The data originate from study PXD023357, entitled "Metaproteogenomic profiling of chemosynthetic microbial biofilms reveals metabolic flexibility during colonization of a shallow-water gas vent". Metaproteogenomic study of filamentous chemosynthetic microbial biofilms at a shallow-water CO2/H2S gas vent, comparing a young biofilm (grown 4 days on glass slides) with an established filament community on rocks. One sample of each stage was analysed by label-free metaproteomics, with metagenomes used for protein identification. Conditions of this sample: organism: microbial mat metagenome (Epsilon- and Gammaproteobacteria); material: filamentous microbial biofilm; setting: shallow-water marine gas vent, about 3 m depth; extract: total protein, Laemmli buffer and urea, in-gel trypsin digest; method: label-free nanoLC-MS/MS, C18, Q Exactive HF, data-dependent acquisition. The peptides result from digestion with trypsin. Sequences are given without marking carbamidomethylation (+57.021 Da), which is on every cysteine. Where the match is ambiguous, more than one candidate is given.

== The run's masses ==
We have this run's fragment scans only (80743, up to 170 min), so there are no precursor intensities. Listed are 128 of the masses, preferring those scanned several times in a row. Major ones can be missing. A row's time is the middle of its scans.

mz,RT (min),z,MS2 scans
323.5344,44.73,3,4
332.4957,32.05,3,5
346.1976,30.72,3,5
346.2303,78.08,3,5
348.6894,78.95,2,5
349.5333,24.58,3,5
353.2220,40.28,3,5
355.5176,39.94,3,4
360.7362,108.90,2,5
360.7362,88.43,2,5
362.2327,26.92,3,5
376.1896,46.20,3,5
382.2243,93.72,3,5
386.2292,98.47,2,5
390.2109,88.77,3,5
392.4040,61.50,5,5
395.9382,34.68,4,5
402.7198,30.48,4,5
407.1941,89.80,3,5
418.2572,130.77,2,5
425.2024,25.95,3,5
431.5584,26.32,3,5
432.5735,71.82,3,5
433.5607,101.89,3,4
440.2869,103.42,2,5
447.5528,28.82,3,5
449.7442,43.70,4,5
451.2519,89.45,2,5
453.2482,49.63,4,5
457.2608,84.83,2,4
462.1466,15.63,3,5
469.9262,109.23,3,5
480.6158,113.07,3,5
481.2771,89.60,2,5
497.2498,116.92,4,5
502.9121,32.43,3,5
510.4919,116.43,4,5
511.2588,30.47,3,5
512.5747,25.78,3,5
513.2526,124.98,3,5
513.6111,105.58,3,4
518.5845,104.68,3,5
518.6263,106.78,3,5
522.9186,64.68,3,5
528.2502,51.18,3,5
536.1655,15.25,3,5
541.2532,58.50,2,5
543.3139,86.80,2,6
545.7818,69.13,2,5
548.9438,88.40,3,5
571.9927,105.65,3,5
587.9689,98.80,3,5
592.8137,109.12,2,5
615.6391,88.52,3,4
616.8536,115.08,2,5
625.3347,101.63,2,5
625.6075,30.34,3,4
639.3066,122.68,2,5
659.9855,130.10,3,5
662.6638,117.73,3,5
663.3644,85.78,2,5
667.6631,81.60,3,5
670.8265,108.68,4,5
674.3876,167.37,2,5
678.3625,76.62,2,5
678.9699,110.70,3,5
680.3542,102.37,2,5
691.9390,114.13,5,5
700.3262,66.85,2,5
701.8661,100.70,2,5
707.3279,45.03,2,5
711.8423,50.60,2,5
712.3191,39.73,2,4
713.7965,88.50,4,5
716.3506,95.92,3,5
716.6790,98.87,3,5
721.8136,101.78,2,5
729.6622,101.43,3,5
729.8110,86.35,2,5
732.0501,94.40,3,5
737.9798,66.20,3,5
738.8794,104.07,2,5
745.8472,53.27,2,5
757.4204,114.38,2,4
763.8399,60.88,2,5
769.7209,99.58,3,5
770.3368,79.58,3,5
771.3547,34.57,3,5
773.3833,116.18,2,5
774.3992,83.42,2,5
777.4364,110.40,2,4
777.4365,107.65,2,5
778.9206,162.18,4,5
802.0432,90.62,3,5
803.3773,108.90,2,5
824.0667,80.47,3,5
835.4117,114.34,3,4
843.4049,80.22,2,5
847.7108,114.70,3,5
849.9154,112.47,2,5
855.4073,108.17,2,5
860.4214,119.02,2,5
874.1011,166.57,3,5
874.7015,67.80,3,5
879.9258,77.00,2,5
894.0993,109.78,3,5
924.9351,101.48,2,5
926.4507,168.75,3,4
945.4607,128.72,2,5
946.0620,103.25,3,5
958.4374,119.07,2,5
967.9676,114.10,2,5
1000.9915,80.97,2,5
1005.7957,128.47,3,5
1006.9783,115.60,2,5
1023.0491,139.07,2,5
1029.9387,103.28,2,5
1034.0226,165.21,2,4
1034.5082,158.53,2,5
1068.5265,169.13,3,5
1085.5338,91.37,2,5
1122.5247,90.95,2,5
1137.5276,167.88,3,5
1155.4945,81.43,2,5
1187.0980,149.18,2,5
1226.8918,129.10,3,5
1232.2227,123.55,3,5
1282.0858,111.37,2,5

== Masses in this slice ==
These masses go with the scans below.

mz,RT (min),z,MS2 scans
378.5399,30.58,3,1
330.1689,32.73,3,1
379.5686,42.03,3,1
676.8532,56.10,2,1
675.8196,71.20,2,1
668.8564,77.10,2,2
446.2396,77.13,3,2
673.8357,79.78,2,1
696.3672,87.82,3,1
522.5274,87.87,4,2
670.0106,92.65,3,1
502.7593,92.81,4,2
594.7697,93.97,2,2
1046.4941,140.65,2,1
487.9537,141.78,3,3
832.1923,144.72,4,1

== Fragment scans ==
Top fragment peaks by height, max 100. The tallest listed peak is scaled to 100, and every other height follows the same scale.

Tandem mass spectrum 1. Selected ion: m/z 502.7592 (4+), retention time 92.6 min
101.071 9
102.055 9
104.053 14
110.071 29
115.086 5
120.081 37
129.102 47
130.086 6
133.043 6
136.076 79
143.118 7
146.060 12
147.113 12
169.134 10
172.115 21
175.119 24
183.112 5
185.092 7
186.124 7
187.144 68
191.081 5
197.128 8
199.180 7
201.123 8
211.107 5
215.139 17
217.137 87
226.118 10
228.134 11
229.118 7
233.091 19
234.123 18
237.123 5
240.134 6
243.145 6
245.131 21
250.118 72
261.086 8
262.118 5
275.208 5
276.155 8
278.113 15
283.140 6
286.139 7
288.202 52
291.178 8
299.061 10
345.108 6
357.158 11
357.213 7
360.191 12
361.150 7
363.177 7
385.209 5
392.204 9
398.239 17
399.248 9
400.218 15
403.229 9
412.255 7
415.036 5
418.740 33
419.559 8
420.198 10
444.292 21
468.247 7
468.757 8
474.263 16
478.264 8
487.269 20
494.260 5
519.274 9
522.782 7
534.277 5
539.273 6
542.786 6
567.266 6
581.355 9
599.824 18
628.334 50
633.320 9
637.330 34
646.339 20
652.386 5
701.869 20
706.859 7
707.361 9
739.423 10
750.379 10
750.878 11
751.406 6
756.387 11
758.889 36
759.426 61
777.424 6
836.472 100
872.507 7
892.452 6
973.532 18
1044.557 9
Sequence: NYTLNFGPQHPSAHGVLR, near certain, 99%
Labelled peaks: 101.071 imm. Q; 110.071 imm. H; 120.081 imm. F; 136.076 imm. Y; 175.119 y1; 185.092 internal-PS; 187.144 internal-TL-CO; 197.128 internal-TL-H2O; 215.139 internal-TL; 226.118 internal-PQ; 228.134 internal-LN; 234.123 internal-NF-CO; 250.118 a2; 261.086 b2-NH3; 262.118 internal-NF; 278.113 b2; 283.140 internal-GPQ; 288.202 y2; 291.178 y5^2; 361.150 b3-H2O; 363.177 internal-PQH; 400.218 y11^3; 418.740 y8^2; 420.198 internal-GPQH; 444.292 y4; 468.247 y13^3; 478.264 y9-H2O^2; 487.269 y9^2; 542.786 y10-NH3^2; 581.355 y5; 599.824 y11^2; 628.334 y12^2; 652.386 y6; 701.869 y13^2; 739.423 y7; 750.379 y14-NH3^2; 750.878 y14-NH3^2 M+1; 758.889 y14^2; 836.472 y8; 973.532 y9

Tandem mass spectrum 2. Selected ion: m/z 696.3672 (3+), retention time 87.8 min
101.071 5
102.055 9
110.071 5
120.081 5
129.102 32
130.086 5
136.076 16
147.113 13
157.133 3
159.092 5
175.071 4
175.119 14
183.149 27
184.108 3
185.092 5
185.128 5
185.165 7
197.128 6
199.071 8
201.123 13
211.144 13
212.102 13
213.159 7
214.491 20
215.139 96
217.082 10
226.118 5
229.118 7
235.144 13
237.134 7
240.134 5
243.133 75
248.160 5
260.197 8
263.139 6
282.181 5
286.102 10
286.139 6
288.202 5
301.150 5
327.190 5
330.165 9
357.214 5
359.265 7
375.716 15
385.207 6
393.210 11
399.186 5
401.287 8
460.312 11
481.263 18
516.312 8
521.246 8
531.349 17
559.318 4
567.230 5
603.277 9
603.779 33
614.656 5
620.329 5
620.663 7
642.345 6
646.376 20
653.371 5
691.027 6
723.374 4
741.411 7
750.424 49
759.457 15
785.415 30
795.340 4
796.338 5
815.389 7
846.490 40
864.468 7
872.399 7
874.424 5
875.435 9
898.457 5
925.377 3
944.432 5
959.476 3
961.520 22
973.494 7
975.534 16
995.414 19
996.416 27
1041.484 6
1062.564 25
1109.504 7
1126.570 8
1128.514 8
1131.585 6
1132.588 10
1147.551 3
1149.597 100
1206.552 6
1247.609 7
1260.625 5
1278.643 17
Sequence: none found

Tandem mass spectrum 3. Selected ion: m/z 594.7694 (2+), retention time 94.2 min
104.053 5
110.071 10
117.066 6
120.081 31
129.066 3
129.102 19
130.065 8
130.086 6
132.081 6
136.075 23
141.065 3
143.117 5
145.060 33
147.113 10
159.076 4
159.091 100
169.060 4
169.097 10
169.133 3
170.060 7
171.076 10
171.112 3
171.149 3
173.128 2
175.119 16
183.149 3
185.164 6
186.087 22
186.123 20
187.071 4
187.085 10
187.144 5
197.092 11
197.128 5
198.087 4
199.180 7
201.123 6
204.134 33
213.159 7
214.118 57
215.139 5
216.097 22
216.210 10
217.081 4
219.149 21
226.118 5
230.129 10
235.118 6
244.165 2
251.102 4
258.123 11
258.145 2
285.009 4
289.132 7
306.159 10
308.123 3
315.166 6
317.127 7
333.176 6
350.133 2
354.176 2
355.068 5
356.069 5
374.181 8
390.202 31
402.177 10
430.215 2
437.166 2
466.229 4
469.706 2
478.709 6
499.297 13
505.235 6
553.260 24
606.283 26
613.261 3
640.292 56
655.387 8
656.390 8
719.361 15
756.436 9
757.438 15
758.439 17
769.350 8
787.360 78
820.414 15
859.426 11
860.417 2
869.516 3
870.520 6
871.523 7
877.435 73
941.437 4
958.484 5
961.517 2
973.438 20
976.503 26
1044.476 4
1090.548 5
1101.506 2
Sequence: SGAWFSYGEGK, near certain, 99%
Labelled peaks: 117.066 a2; 120.081 imm. F; 129.066 internal-GA; 129.102 y1-H2O; 130.086 y1-NH3; 136.075 imm. Y; 145.060 b2; 147.113 y1; 159.076 internal-GE-CO; 159.091 imm. W; 169.060 internal-GE-H2O; 186.123 y2-H2O; 187.071 internal-GE; 198.087 b3-H2O; 204.134 y2; 216.097 b3; 230.129 internal-AW-CO; 251.102 internal-SY; 258.123 internal-AW; 308.123 internal-SYG; 315.166 y3-H2O; 333.176 y3; 350.133 internal-YGE; 374.181 a4; 402.177 b4; 437.166 internal-SYGE; 478.709 y8-NH3^2; 553.260 y5; 640.292 y6; 769.350 y7-H2O; 787.360 y7; 973.438 y8; 1044.476 y9; 1101.506 y10

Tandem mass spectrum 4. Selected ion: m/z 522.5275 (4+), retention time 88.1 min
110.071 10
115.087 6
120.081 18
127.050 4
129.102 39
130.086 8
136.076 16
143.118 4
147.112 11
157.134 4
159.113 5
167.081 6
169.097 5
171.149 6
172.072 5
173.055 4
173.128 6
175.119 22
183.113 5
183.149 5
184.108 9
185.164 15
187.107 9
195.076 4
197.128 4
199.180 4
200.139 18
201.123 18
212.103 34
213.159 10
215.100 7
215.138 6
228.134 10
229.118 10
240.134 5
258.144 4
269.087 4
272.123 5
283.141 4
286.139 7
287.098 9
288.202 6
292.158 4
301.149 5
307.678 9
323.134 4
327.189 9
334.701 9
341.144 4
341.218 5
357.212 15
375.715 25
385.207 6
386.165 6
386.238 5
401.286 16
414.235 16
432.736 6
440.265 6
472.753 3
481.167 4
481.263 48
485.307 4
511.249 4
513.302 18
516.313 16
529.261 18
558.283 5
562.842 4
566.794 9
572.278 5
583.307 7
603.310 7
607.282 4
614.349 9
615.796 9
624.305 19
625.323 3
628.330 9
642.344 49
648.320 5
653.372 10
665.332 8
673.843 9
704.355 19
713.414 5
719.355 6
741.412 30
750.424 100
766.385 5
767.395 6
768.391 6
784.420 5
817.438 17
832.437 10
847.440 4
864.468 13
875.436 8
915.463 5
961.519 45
Sequence: unknown

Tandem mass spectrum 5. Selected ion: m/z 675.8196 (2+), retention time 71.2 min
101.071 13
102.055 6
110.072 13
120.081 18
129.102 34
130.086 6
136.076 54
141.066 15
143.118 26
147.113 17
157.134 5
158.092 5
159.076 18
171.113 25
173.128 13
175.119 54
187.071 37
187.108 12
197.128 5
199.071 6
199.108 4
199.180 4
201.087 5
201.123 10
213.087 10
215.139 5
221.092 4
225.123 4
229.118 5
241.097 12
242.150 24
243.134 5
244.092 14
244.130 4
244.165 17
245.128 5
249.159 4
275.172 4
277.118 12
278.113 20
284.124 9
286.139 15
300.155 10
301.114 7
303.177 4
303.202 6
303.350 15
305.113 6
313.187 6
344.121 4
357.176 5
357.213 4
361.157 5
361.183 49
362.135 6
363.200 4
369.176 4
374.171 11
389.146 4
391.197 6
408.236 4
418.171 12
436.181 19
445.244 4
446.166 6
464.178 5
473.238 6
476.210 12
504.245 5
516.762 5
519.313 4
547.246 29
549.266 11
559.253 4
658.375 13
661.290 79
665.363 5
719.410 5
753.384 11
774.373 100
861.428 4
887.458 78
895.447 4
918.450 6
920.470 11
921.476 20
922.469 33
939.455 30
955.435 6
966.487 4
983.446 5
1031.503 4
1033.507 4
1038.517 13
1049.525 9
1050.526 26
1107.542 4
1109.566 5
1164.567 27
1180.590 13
Sequence: GEGGYLINGEGER, near certain, 99%
Labelled peaks: 102.055 imm. E; 136.076 imm. Y; 158.092 y1-NH3; 159.076 a2; 175.119 y1; 187.071 b2; 221.092 internal-GY; 244.092 b3; 278.113 internal-GGY; 301.114 b4; 361.183 y3; 391.197 internal-GGYL; 436.181 a5; 446.166 b5-H2O; 464.178 b5; 516.762 y9-H2O^2; 547.246 y5; 559.253 b6-H2O; 661.290 y6; 774.373 y7; 887.458 y8; 1050.526 y9; 1107.542 y10; 1164.567 y11

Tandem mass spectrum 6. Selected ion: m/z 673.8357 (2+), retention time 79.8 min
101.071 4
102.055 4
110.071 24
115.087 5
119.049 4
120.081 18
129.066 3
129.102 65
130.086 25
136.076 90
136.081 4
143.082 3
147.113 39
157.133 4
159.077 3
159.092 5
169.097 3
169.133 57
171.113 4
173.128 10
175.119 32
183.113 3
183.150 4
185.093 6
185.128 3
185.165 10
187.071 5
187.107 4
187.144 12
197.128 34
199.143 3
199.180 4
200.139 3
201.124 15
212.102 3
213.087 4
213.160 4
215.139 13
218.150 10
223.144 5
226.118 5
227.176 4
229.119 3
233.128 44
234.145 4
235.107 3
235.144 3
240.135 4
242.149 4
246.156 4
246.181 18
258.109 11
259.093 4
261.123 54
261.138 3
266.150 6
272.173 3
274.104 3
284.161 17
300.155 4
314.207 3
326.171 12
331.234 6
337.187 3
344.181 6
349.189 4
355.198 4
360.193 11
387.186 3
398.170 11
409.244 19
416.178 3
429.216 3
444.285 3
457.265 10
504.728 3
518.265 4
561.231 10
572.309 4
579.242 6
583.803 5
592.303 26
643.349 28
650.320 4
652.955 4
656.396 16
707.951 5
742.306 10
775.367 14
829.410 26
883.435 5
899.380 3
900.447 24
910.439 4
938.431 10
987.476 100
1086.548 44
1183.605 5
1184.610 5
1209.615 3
Sequence: YPVSAGEAYYVK, near certain, 99%
Labelled peaks: 101.071 internal-AG-CO; 102.055 imm. E; 129.066 internal-AG; 129.102 y1-H2O; 130.086 y1-NH3; 136.076 imm. Y; 147.113 y1; 159.077 internal-SA; 169.097 internal-VS-H2O; 169.133 internal-PV-CO; 187.071 internal-GE; 187.107 internal-VS; 197.128 internal-PV; 233.128 a2; 235.107 internal-AY; 246.181 y2; 258.109 internal-AGE; 261.123 b2; 266.150 internal-PVS-H2O; 284.161 internal-PVS; 355.198 internal-PVSA; 360.193 b3; 398.170 internal-AYY; 409.244 y3; 429.216 b4-H2O; 518.265 b5; 572.309 y4; 592.303 y11^2; 643.349 y5; 775.367 b8; 829.410 y7; 883.435 y8-NH3; 900.447 y8; 938.431 b9; 987.476 y9; 1086.548 y10; 1183.605 y11; 1184.610 y11 M+1

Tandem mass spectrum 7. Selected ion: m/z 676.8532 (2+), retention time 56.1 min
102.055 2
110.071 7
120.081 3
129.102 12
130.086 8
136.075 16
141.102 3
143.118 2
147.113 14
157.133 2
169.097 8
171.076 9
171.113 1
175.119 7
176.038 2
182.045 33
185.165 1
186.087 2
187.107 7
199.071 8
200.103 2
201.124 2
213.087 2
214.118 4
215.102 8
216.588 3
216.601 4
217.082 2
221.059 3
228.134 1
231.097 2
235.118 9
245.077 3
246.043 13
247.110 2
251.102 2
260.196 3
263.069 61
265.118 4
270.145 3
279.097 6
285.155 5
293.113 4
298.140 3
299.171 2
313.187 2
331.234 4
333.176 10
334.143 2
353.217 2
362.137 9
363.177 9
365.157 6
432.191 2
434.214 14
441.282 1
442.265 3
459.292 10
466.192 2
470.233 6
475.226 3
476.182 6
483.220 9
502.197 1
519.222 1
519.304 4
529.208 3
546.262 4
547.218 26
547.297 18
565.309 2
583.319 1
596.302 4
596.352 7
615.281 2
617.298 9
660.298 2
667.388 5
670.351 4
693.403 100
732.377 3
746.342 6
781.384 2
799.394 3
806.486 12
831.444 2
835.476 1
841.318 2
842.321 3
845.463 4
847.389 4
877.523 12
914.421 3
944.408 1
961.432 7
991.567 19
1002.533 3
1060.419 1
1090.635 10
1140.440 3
Sequence: DM(+15.99)VNAIPHQAIK, near certain, 99%
Labelled peaks: 110.071 imm. H; 129.102 y1-H2O; 130.086 y1-NH3; 147.113 y1; 186.087 internal-NA; 199.071 b2-CH4SO; 200.103 internal-QA; 214.118 internal-VN; 235.118 internal-PH; 247.110 internal-M(+15.99)V; 260.196 y2; 263.069 b2; 285.155 internal-VNA; 298.140 b3-CH4SO; 299.171 internal-NAI; 313.187 internal-QAI; 331.234 y3; 334.143 a3; 362.137 b3; 363.177 internal-PHQ; 432.191 internal-M(+15.99)VNA; 434.214 internal-PHQA; 441.282 y4-H2O; 442.265 y4-NH3; 459.292 y4; 476.182 b4; 483.220 b5-CH4SO; 519.222 a5; 529.208 b5-H2O; 547.218 b5; 547.297 internal-PHQAI; 596.302 b6-CH4SO; 596.352 y5; 660.298 b6; 693.403 y6; 806.486 y7; 877.523 y8; 991.567 y9; 1090.635 y10

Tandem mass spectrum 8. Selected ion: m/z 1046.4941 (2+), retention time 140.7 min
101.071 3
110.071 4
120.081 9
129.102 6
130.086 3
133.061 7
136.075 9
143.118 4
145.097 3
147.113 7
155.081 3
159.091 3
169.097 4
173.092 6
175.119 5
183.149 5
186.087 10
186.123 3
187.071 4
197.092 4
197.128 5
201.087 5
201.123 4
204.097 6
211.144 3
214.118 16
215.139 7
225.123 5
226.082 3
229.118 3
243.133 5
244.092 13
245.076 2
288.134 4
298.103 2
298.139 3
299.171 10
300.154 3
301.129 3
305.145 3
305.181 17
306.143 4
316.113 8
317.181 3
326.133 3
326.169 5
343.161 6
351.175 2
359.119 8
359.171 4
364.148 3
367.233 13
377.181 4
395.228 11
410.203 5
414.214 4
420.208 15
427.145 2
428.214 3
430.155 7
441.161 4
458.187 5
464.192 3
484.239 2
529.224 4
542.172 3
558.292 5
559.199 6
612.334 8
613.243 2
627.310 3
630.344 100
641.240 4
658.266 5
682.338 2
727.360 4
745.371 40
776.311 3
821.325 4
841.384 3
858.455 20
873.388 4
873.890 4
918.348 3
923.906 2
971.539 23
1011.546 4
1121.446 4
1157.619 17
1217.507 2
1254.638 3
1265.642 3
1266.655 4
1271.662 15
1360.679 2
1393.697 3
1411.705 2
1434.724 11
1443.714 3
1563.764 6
Sequence: VNEN(+0.98)AEYNWLIDPIDGTK, near certain, 99%
Labelled peaks: 129.102 y1-H2O; 130.086 y1-NH3; 136.075 imm. Y; 147.113 y1; 159.091 imm. W; 173.092 internal-AE-CO; 183.149 internal-PI-CO; 186.123 a2; 187.071 internal-N(+0.98)A; 197.092 b2-NH3; 201.087 internal-AE; 201.123 internal-ID-CO; 211.144 internal-PI; 214.118 b2; 226.082 internal-NE-H2O; 229.118 internal-ID; 244.092 internal-NE; 245.076 internal-EN(+0.98); 298.103 internal-EN(+0.98)A-H2O; 301.129 internal-NW; 305.181 y3; 316.113 internal-EN(+0.98)A; 326.133 b3-NH3; 326.169 internal-IDP; 343.161 b3; 359.119 internal-NEN(+0.98); 364.148 internal-AEY; 414.214 internal-NWL; 420.208 y4; 430.155 internal-NEN(+0.98)A; 441.161 b4-NH3; 458.187 b4; 464.192 internal-YNW; 484.239 internal-PIDGT; 529.224 b5; 612.334 y6-H2O; 630.344 y6; 641.240 b6-NH3; 658.266 b6; 727.360 y7-H2O; 745.371 y7; 821.325 b7; 858.455 y8; 918.348 b8-NH3; 971.539 y9; 1121.446 b9; 1157.619 y10; 1217.507 b10-NH3; 1254.638 y11-NH3; 1271.662 y11; 1434.724 y12; 1563.764 y13

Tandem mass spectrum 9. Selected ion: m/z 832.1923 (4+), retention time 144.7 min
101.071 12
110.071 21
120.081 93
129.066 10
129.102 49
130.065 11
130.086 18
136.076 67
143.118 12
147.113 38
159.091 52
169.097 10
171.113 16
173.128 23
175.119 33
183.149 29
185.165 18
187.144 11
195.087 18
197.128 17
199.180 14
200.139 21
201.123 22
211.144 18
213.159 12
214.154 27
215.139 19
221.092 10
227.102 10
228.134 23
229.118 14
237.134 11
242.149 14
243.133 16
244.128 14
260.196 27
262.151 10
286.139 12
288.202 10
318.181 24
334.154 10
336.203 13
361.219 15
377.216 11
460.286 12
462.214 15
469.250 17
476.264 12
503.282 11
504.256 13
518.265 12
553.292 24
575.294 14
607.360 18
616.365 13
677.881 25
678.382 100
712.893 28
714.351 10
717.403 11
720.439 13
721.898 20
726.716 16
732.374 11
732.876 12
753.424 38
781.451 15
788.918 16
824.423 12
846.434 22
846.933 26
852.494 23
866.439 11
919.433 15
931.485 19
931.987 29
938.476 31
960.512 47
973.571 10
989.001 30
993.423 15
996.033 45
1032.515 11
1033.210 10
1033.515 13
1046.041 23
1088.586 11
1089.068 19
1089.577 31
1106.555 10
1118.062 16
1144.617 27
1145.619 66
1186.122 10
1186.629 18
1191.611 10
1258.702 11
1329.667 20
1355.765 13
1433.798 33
Sequence: QIFLTTHNPAILDGIDLNDEEQKLFVVSR, very likely, 90%
Labelled peaks: 101.071 a1; 110.071 imm. H; 120.081 imm. F; 175.119 y1; 214.154 a2; 242.149 b2; 262.151 y2; 286.139 internal-LDG; 361.219 y3; 460.286 y4; 469.250 b8-H2O^2; 518.265 b9-NH3^2; 553.292 b10-H2O^2; 607.360 y5; 720.439 y6; 732.374 y12^2; 732.876 y12^2 M+1; 788.918 y13^2; 824.423 b7-NH3; 846.434 y14^2; 846.933 y14^2 M+1; 931.485 y16^2; 931.987 y16^2 M+1; 938.476 b8-NH3; 989.001 y17^2; 1106.555 b10-NH3; 1186.122 y21^2; 1186.629 y21^2 M+1

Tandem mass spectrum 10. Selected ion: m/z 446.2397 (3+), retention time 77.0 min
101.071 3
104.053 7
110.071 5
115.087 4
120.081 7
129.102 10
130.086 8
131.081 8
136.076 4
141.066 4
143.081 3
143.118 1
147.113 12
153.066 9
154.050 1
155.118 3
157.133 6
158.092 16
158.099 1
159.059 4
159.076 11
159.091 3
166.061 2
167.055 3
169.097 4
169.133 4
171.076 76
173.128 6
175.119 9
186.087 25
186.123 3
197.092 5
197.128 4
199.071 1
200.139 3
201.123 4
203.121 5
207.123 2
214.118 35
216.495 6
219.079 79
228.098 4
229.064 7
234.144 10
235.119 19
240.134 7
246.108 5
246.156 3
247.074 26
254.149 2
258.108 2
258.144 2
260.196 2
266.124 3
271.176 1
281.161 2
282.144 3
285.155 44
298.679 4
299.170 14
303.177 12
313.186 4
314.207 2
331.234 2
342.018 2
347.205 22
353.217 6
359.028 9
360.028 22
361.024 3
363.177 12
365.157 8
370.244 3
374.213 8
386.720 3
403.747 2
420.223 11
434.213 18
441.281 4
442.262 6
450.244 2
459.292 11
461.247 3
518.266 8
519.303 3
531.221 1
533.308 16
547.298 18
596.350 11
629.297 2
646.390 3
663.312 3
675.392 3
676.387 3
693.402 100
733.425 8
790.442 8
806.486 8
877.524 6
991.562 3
Compared with scan 7, the neutral mass is about 15.99 Da lighter. Recurring here: scan 7's y2, y3, y4, y5, y6, y7, y8 and y9. Moved by the same mass: that scan's b2 to 247.074, b5 to 531.221.
Sequence: DMVNAIPHQAIK, near certain, 99%
Labelled peaks: 101.071 imm. Q; 104.053 imm. M; 110.071 imm. H; 129.102 y1-H2O; 130.086 y1-NH3; 147.113 y1; 219.079 a2; 229.064 b2-H2O; 247.074 b2; 260.196 y2; 285.155 internal-VNA; 298.679 y5^2; 299.170 internal-NAI; 313.186 internal-QAI; 314.207 y3-NH3; 331.234 y3; 347.205 y6^2; 363.177 internal-PHQ; 403.747 y7^2; 434.213 internal-PHQA; 441.281 y4-H2O; 442.262 y4-NH3; 450.244 internal-HQAI; 459.292 y4; 531.221 b5; 547.298 internal-PHQAI; 596.350 y5; 693.402 y6; 806.486 y7; 877.524 y8; 991.562 y9

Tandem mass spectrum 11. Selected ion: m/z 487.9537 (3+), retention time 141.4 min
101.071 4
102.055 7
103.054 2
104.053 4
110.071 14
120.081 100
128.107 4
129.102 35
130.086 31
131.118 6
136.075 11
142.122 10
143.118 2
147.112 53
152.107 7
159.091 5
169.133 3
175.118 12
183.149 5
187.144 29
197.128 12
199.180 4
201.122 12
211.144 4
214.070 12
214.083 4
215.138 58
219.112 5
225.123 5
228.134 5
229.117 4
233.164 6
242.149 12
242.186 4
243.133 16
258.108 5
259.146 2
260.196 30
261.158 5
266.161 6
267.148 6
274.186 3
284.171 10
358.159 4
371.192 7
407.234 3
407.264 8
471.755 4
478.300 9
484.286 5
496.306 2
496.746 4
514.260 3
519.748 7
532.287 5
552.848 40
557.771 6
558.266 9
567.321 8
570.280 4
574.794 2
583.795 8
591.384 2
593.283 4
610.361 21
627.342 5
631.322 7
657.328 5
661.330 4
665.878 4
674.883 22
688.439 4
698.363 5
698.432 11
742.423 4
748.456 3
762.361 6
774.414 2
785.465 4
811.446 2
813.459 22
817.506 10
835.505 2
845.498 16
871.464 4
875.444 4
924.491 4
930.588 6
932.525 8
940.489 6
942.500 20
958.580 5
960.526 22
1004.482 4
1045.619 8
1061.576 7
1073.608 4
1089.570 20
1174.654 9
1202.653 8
Sequence: LEDLRFPIAFIK, near certain, 99%
Labelled peaks: 102.055 imm. E; 120.081 imm. F; 129.102 y1-H2O; 130.086 y1-NH3; 147.112 y1; 183.149 internal-PI-CO; 201.122 internal-DL-CO; 211.144 internal-PI; 215.138 a2; 219.112 internal-AF; 225.123 b2-H2O; 229.117 internal-DL; 233.164 internal-FI-CO; 242.186 y2-H2O; 243.133 b2; 260.196 y2; 261.158 internal-FI; 358.159 b3; 407.264 y3; 478.300 y4; 496.306 y8^2; 514.260 internal-EDLR; 532.287 internal-DLRF; 552.848 y9^2; 591.384 y5; 610.361 y10^2; 627.342 b5; 665.878 y11-H2O^2; 674.883 y11^2; 688.439 y6; 774.414 b6; 835.505 y7; 871.464 b7; 1174.654 a10; 1202.653 b10

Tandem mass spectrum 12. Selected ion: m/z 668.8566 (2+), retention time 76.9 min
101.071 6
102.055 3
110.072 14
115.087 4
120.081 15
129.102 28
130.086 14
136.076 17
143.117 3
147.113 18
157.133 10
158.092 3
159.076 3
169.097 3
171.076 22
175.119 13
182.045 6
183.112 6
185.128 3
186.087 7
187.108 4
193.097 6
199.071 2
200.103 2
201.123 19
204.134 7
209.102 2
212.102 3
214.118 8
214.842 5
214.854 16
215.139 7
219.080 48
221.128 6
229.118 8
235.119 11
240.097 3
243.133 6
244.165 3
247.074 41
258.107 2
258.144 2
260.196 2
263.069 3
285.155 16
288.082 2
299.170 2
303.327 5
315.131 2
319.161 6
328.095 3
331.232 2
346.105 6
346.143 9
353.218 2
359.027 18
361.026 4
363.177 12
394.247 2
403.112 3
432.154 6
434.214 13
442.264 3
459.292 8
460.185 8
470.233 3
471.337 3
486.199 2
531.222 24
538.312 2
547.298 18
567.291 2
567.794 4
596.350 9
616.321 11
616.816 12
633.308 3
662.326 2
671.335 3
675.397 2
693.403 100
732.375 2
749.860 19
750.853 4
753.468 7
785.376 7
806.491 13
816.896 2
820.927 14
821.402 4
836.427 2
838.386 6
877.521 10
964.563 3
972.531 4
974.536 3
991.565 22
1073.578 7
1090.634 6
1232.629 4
The same neutral mass as scan 10, in a different charge state and at about the same time. Recurring here: that scan's y2, y3, y4, y5, y6, y7, y8 and y9.
Sequence: DMVNAIPHQAIK, near certain, 99%
Labelled peaks: 101.071 imm. Q; 110.072 imm. H; 129.102 y1-H2O; 130.086 y1-NH3; 147.113 y1; 157.133 internal-AI-CO; 158.092 internal-NA-CO; 185.128 internal-AI; 186.087 internal-NA; 200.103 internal-QA; 214.118 internal-VN; 219.080 a2; 235.119 internal-PH; 247.074 b2; 260.196 y2; 285.155 internal-VNA; 299.170 internal-NAI; 331.232 y3; 346.143 b3; 363.177 internal-PHQ; 434.214 internal-PHQA; 442.264 y4-NH3; 459.292 y4; 460.185 b4; 531.222 b5; 547.298 internal-PHQAI; 596.350 y5; 693.403 y6; 806.491 y7; 877.521 y8; 974.536 y9-NH3; 991.565 y9; 1090.634 y10

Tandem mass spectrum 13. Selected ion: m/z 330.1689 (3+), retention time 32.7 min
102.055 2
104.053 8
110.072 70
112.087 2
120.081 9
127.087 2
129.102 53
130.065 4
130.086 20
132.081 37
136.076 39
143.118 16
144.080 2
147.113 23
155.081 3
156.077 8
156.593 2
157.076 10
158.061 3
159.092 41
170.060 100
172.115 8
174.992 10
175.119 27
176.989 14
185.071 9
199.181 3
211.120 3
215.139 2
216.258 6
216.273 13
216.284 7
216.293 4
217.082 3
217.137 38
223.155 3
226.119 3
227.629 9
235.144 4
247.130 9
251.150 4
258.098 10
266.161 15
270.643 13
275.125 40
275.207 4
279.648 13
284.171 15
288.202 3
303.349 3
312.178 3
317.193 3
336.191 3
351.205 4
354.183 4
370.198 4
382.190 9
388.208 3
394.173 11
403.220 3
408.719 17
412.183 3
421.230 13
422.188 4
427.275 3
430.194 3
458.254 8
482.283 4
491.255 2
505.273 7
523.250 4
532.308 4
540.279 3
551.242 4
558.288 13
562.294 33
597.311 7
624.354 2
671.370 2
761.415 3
Sequence: WMIHHHK, very likely, 90%
Labelled peaks: 104.053 imm. M; 110.072 imm. H; 129.102 y1-H2O; 130.086 y1-NH3; 147.113 y1; 159.092 imm. W; 211.120 y3^2; 266.161 y2-H2O; 279.648 y4^2; 284.171 y2; 336.191 y5^2; 382.190 internal-MIH; 388.208 internal-IHH; 403.220 a3; 412.183 internal-HHH; 421.230 y3; 540.279 y4-H2O; 558.288 y4; 671.370 y5

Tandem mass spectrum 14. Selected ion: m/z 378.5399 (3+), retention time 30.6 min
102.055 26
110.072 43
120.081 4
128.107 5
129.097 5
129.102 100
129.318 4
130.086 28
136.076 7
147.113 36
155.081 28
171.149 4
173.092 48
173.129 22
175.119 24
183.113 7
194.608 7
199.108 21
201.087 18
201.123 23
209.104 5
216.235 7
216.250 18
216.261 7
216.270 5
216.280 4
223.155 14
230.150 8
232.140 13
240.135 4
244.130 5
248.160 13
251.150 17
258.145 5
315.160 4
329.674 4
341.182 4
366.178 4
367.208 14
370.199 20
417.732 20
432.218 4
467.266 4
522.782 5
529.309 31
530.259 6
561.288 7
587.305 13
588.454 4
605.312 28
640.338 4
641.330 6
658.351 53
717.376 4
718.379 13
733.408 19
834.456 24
Sequence: TVAEKQ(+0.98)VETK, near certain, 99%
Labelled peaks: 102.055 imm. E; 129.102 y1-H2O; 130.086 y1-NH3; 147.113 y1; 173.129 a2; 183.113 b2-H2O; 201.123 b2; 230.150 y2-H2O; 248.160 y2; 329.674 b6^2; 367.208 y6^2; 370.199 b7-H2O^2; 587.305 y5-H2O; 605.312 y5; 733.408 y6

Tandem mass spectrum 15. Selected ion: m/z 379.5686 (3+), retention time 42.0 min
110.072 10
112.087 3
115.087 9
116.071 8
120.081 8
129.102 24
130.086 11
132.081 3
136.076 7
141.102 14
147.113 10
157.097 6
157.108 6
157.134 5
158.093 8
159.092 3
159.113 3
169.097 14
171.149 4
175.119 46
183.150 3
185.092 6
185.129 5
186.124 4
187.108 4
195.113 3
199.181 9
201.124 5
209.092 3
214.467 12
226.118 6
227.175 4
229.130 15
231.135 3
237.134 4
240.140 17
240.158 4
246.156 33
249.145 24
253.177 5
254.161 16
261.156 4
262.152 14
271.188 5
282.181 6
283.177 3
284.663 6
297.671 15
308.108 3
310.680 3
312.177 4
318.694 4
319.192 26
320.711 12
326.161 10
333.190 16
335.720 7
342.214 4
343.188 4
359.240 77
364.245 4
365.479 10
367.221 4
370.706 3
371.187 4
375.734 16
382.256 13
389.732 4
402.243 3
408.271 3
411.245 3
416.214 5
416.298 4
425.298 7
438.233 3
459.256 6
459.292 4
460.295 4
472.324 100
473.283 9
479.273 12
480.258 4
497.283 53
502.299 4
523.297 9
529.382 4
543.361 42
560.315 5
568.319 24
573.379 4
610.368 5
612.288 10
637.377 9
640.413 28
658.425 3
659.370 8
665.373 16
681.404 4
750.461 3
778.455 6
Sequence: RPKDPALIAR, near certain, 99%
Labelled peaks: 112.087 imm. R-NH3; 141.102 internal-PA-CO; 157.108 y1-H2O; 157.134 internal-AL-CO; 158.093 y1-NH3; 169.097 internal-PA; 175.119 y1; 185.129 internal-AL; 199.181 internal-LI-CO; 227.175 internal-LI; 229.130 y2-NH3; 237.134 b2-NH3; 240.140 b4-H2O^2; 246.156 y2; 249.145 b4^2; 254.161 b2; 282.181 internal-PAL; 297.671 b5^2; 320.711 y6^2; 333.190 b6^2; 342.214 y3-NH3; 359.240 y3; 364.245 b3-H2O; 382.256 b3; 389.732 b7^2; 438.233 internal-PKDP; 472.324 y4; 473.283 b9-NH3^2; 479.273 b4-H2O; 480.258 b4-NH3; 497.283 b4; 543.361 y5; 637.377 a6; 640.413 y6; 665.373 b6; 750.461 a7; 778.455 b7

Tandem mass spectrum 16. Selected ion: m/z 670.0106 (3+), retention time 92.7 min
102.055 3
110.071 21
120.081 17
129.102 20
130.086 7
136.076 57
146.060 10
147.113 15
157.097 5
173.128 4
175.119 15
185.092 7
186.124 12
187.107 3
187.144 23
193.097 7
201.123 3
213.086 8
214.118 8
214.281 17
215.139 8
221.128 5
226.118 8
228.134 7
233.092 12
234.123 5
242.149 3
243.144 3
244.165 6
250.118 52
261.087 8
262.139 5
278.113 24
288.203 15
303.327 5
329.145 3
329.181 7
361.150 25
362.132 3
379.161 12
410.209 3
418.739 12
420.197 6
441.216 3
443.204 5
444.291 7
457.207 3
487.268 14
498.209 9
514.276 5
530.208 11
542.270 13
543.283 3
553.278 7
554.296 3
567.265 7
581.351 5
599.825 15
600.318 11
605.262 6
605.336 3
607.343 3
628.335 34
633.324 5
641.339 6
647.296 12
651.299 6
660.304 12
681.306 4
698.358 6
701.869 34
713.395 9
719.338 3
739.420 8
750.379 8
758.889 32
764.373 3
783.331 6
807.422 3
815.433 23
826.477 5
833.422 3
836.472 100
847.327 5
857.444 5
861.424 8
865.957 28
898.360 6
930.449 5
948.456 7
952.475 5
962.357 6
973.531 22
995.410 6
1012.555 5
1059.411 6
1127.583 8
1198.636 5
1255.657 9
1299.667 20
Same neutral mass as scan 1, in a different charge state and at about the same time. Recurring here: that scan's y8, y8^2, y9, y9^2, y11^2, y12^2, y13^2 and y14^2.
Sequence: NYTLNFGPQHPSAHGVLR, near certain, 99%
Labelled peaks: 110.071 imm. H; 120.081 imm. F; 129.102 internal-GV-CO; 136.076 imm. Y; 157.097 internal-GV; 175.119 y1; 185.092 internal-PS; 187.144 internal-TL-CO; 215.139 internal-TL; 226.118 internal-PQ; 228.134 internal-LN; 250.118 a2; 261.087 b2-NH3; 278.113 b2; 288.203 y2; 329.181 internal-TLN; 361.150 b3-H2O; 362.132 b3-NH3; 379.161 b3; 418.739 y8^2; 420.197 internal-GPQH; 444.291 y4; 487.268 y9^2; 581.351 y5; 599.825 y11^2; 628.335 y12^2; 701.869 y13^2; 739.420 y7; 750.379 y14-NH3^2; 758.889 y14^2; 815.433 y15^2; 836.472 y8; 857.444 y16-NH3^2; 865.957 y16^2; 973.531 y9; 1198.636 y11; 1255.657 y12

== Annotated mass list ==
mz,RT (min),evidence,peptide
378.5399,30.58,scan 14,TVAEKQ(+0.98)VETK
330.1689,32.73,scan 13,WMIHHHK
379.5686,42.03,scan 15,RPKDPALIAR
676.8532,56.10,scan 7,DM(+15.99)VNAIPHQAIK
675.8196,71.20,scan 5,GEGGYLINGEGER
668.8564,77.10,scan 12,DMVNAIPHQAIK
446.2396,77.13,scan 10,DMVNAIPHQAIK
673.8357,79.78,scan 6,YPVSAGEAYYVK
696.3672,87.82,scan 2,unknown
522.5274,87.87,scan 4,unknown
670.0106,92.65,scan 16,NYTLNFGPQHPSAHGVLR
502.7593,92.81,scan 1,NYTLNFGPQHPSAHGVLR
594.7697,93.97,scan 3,SGAWFSYGEGK
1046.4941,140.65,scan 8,VNEN(+0.98)AEYNWLIDPIDGTK
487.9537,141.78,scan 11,LEDLRFPIAFIK
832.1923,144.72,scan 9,QIFLTTHNPAILDGIDLNDEEQKLFVVSR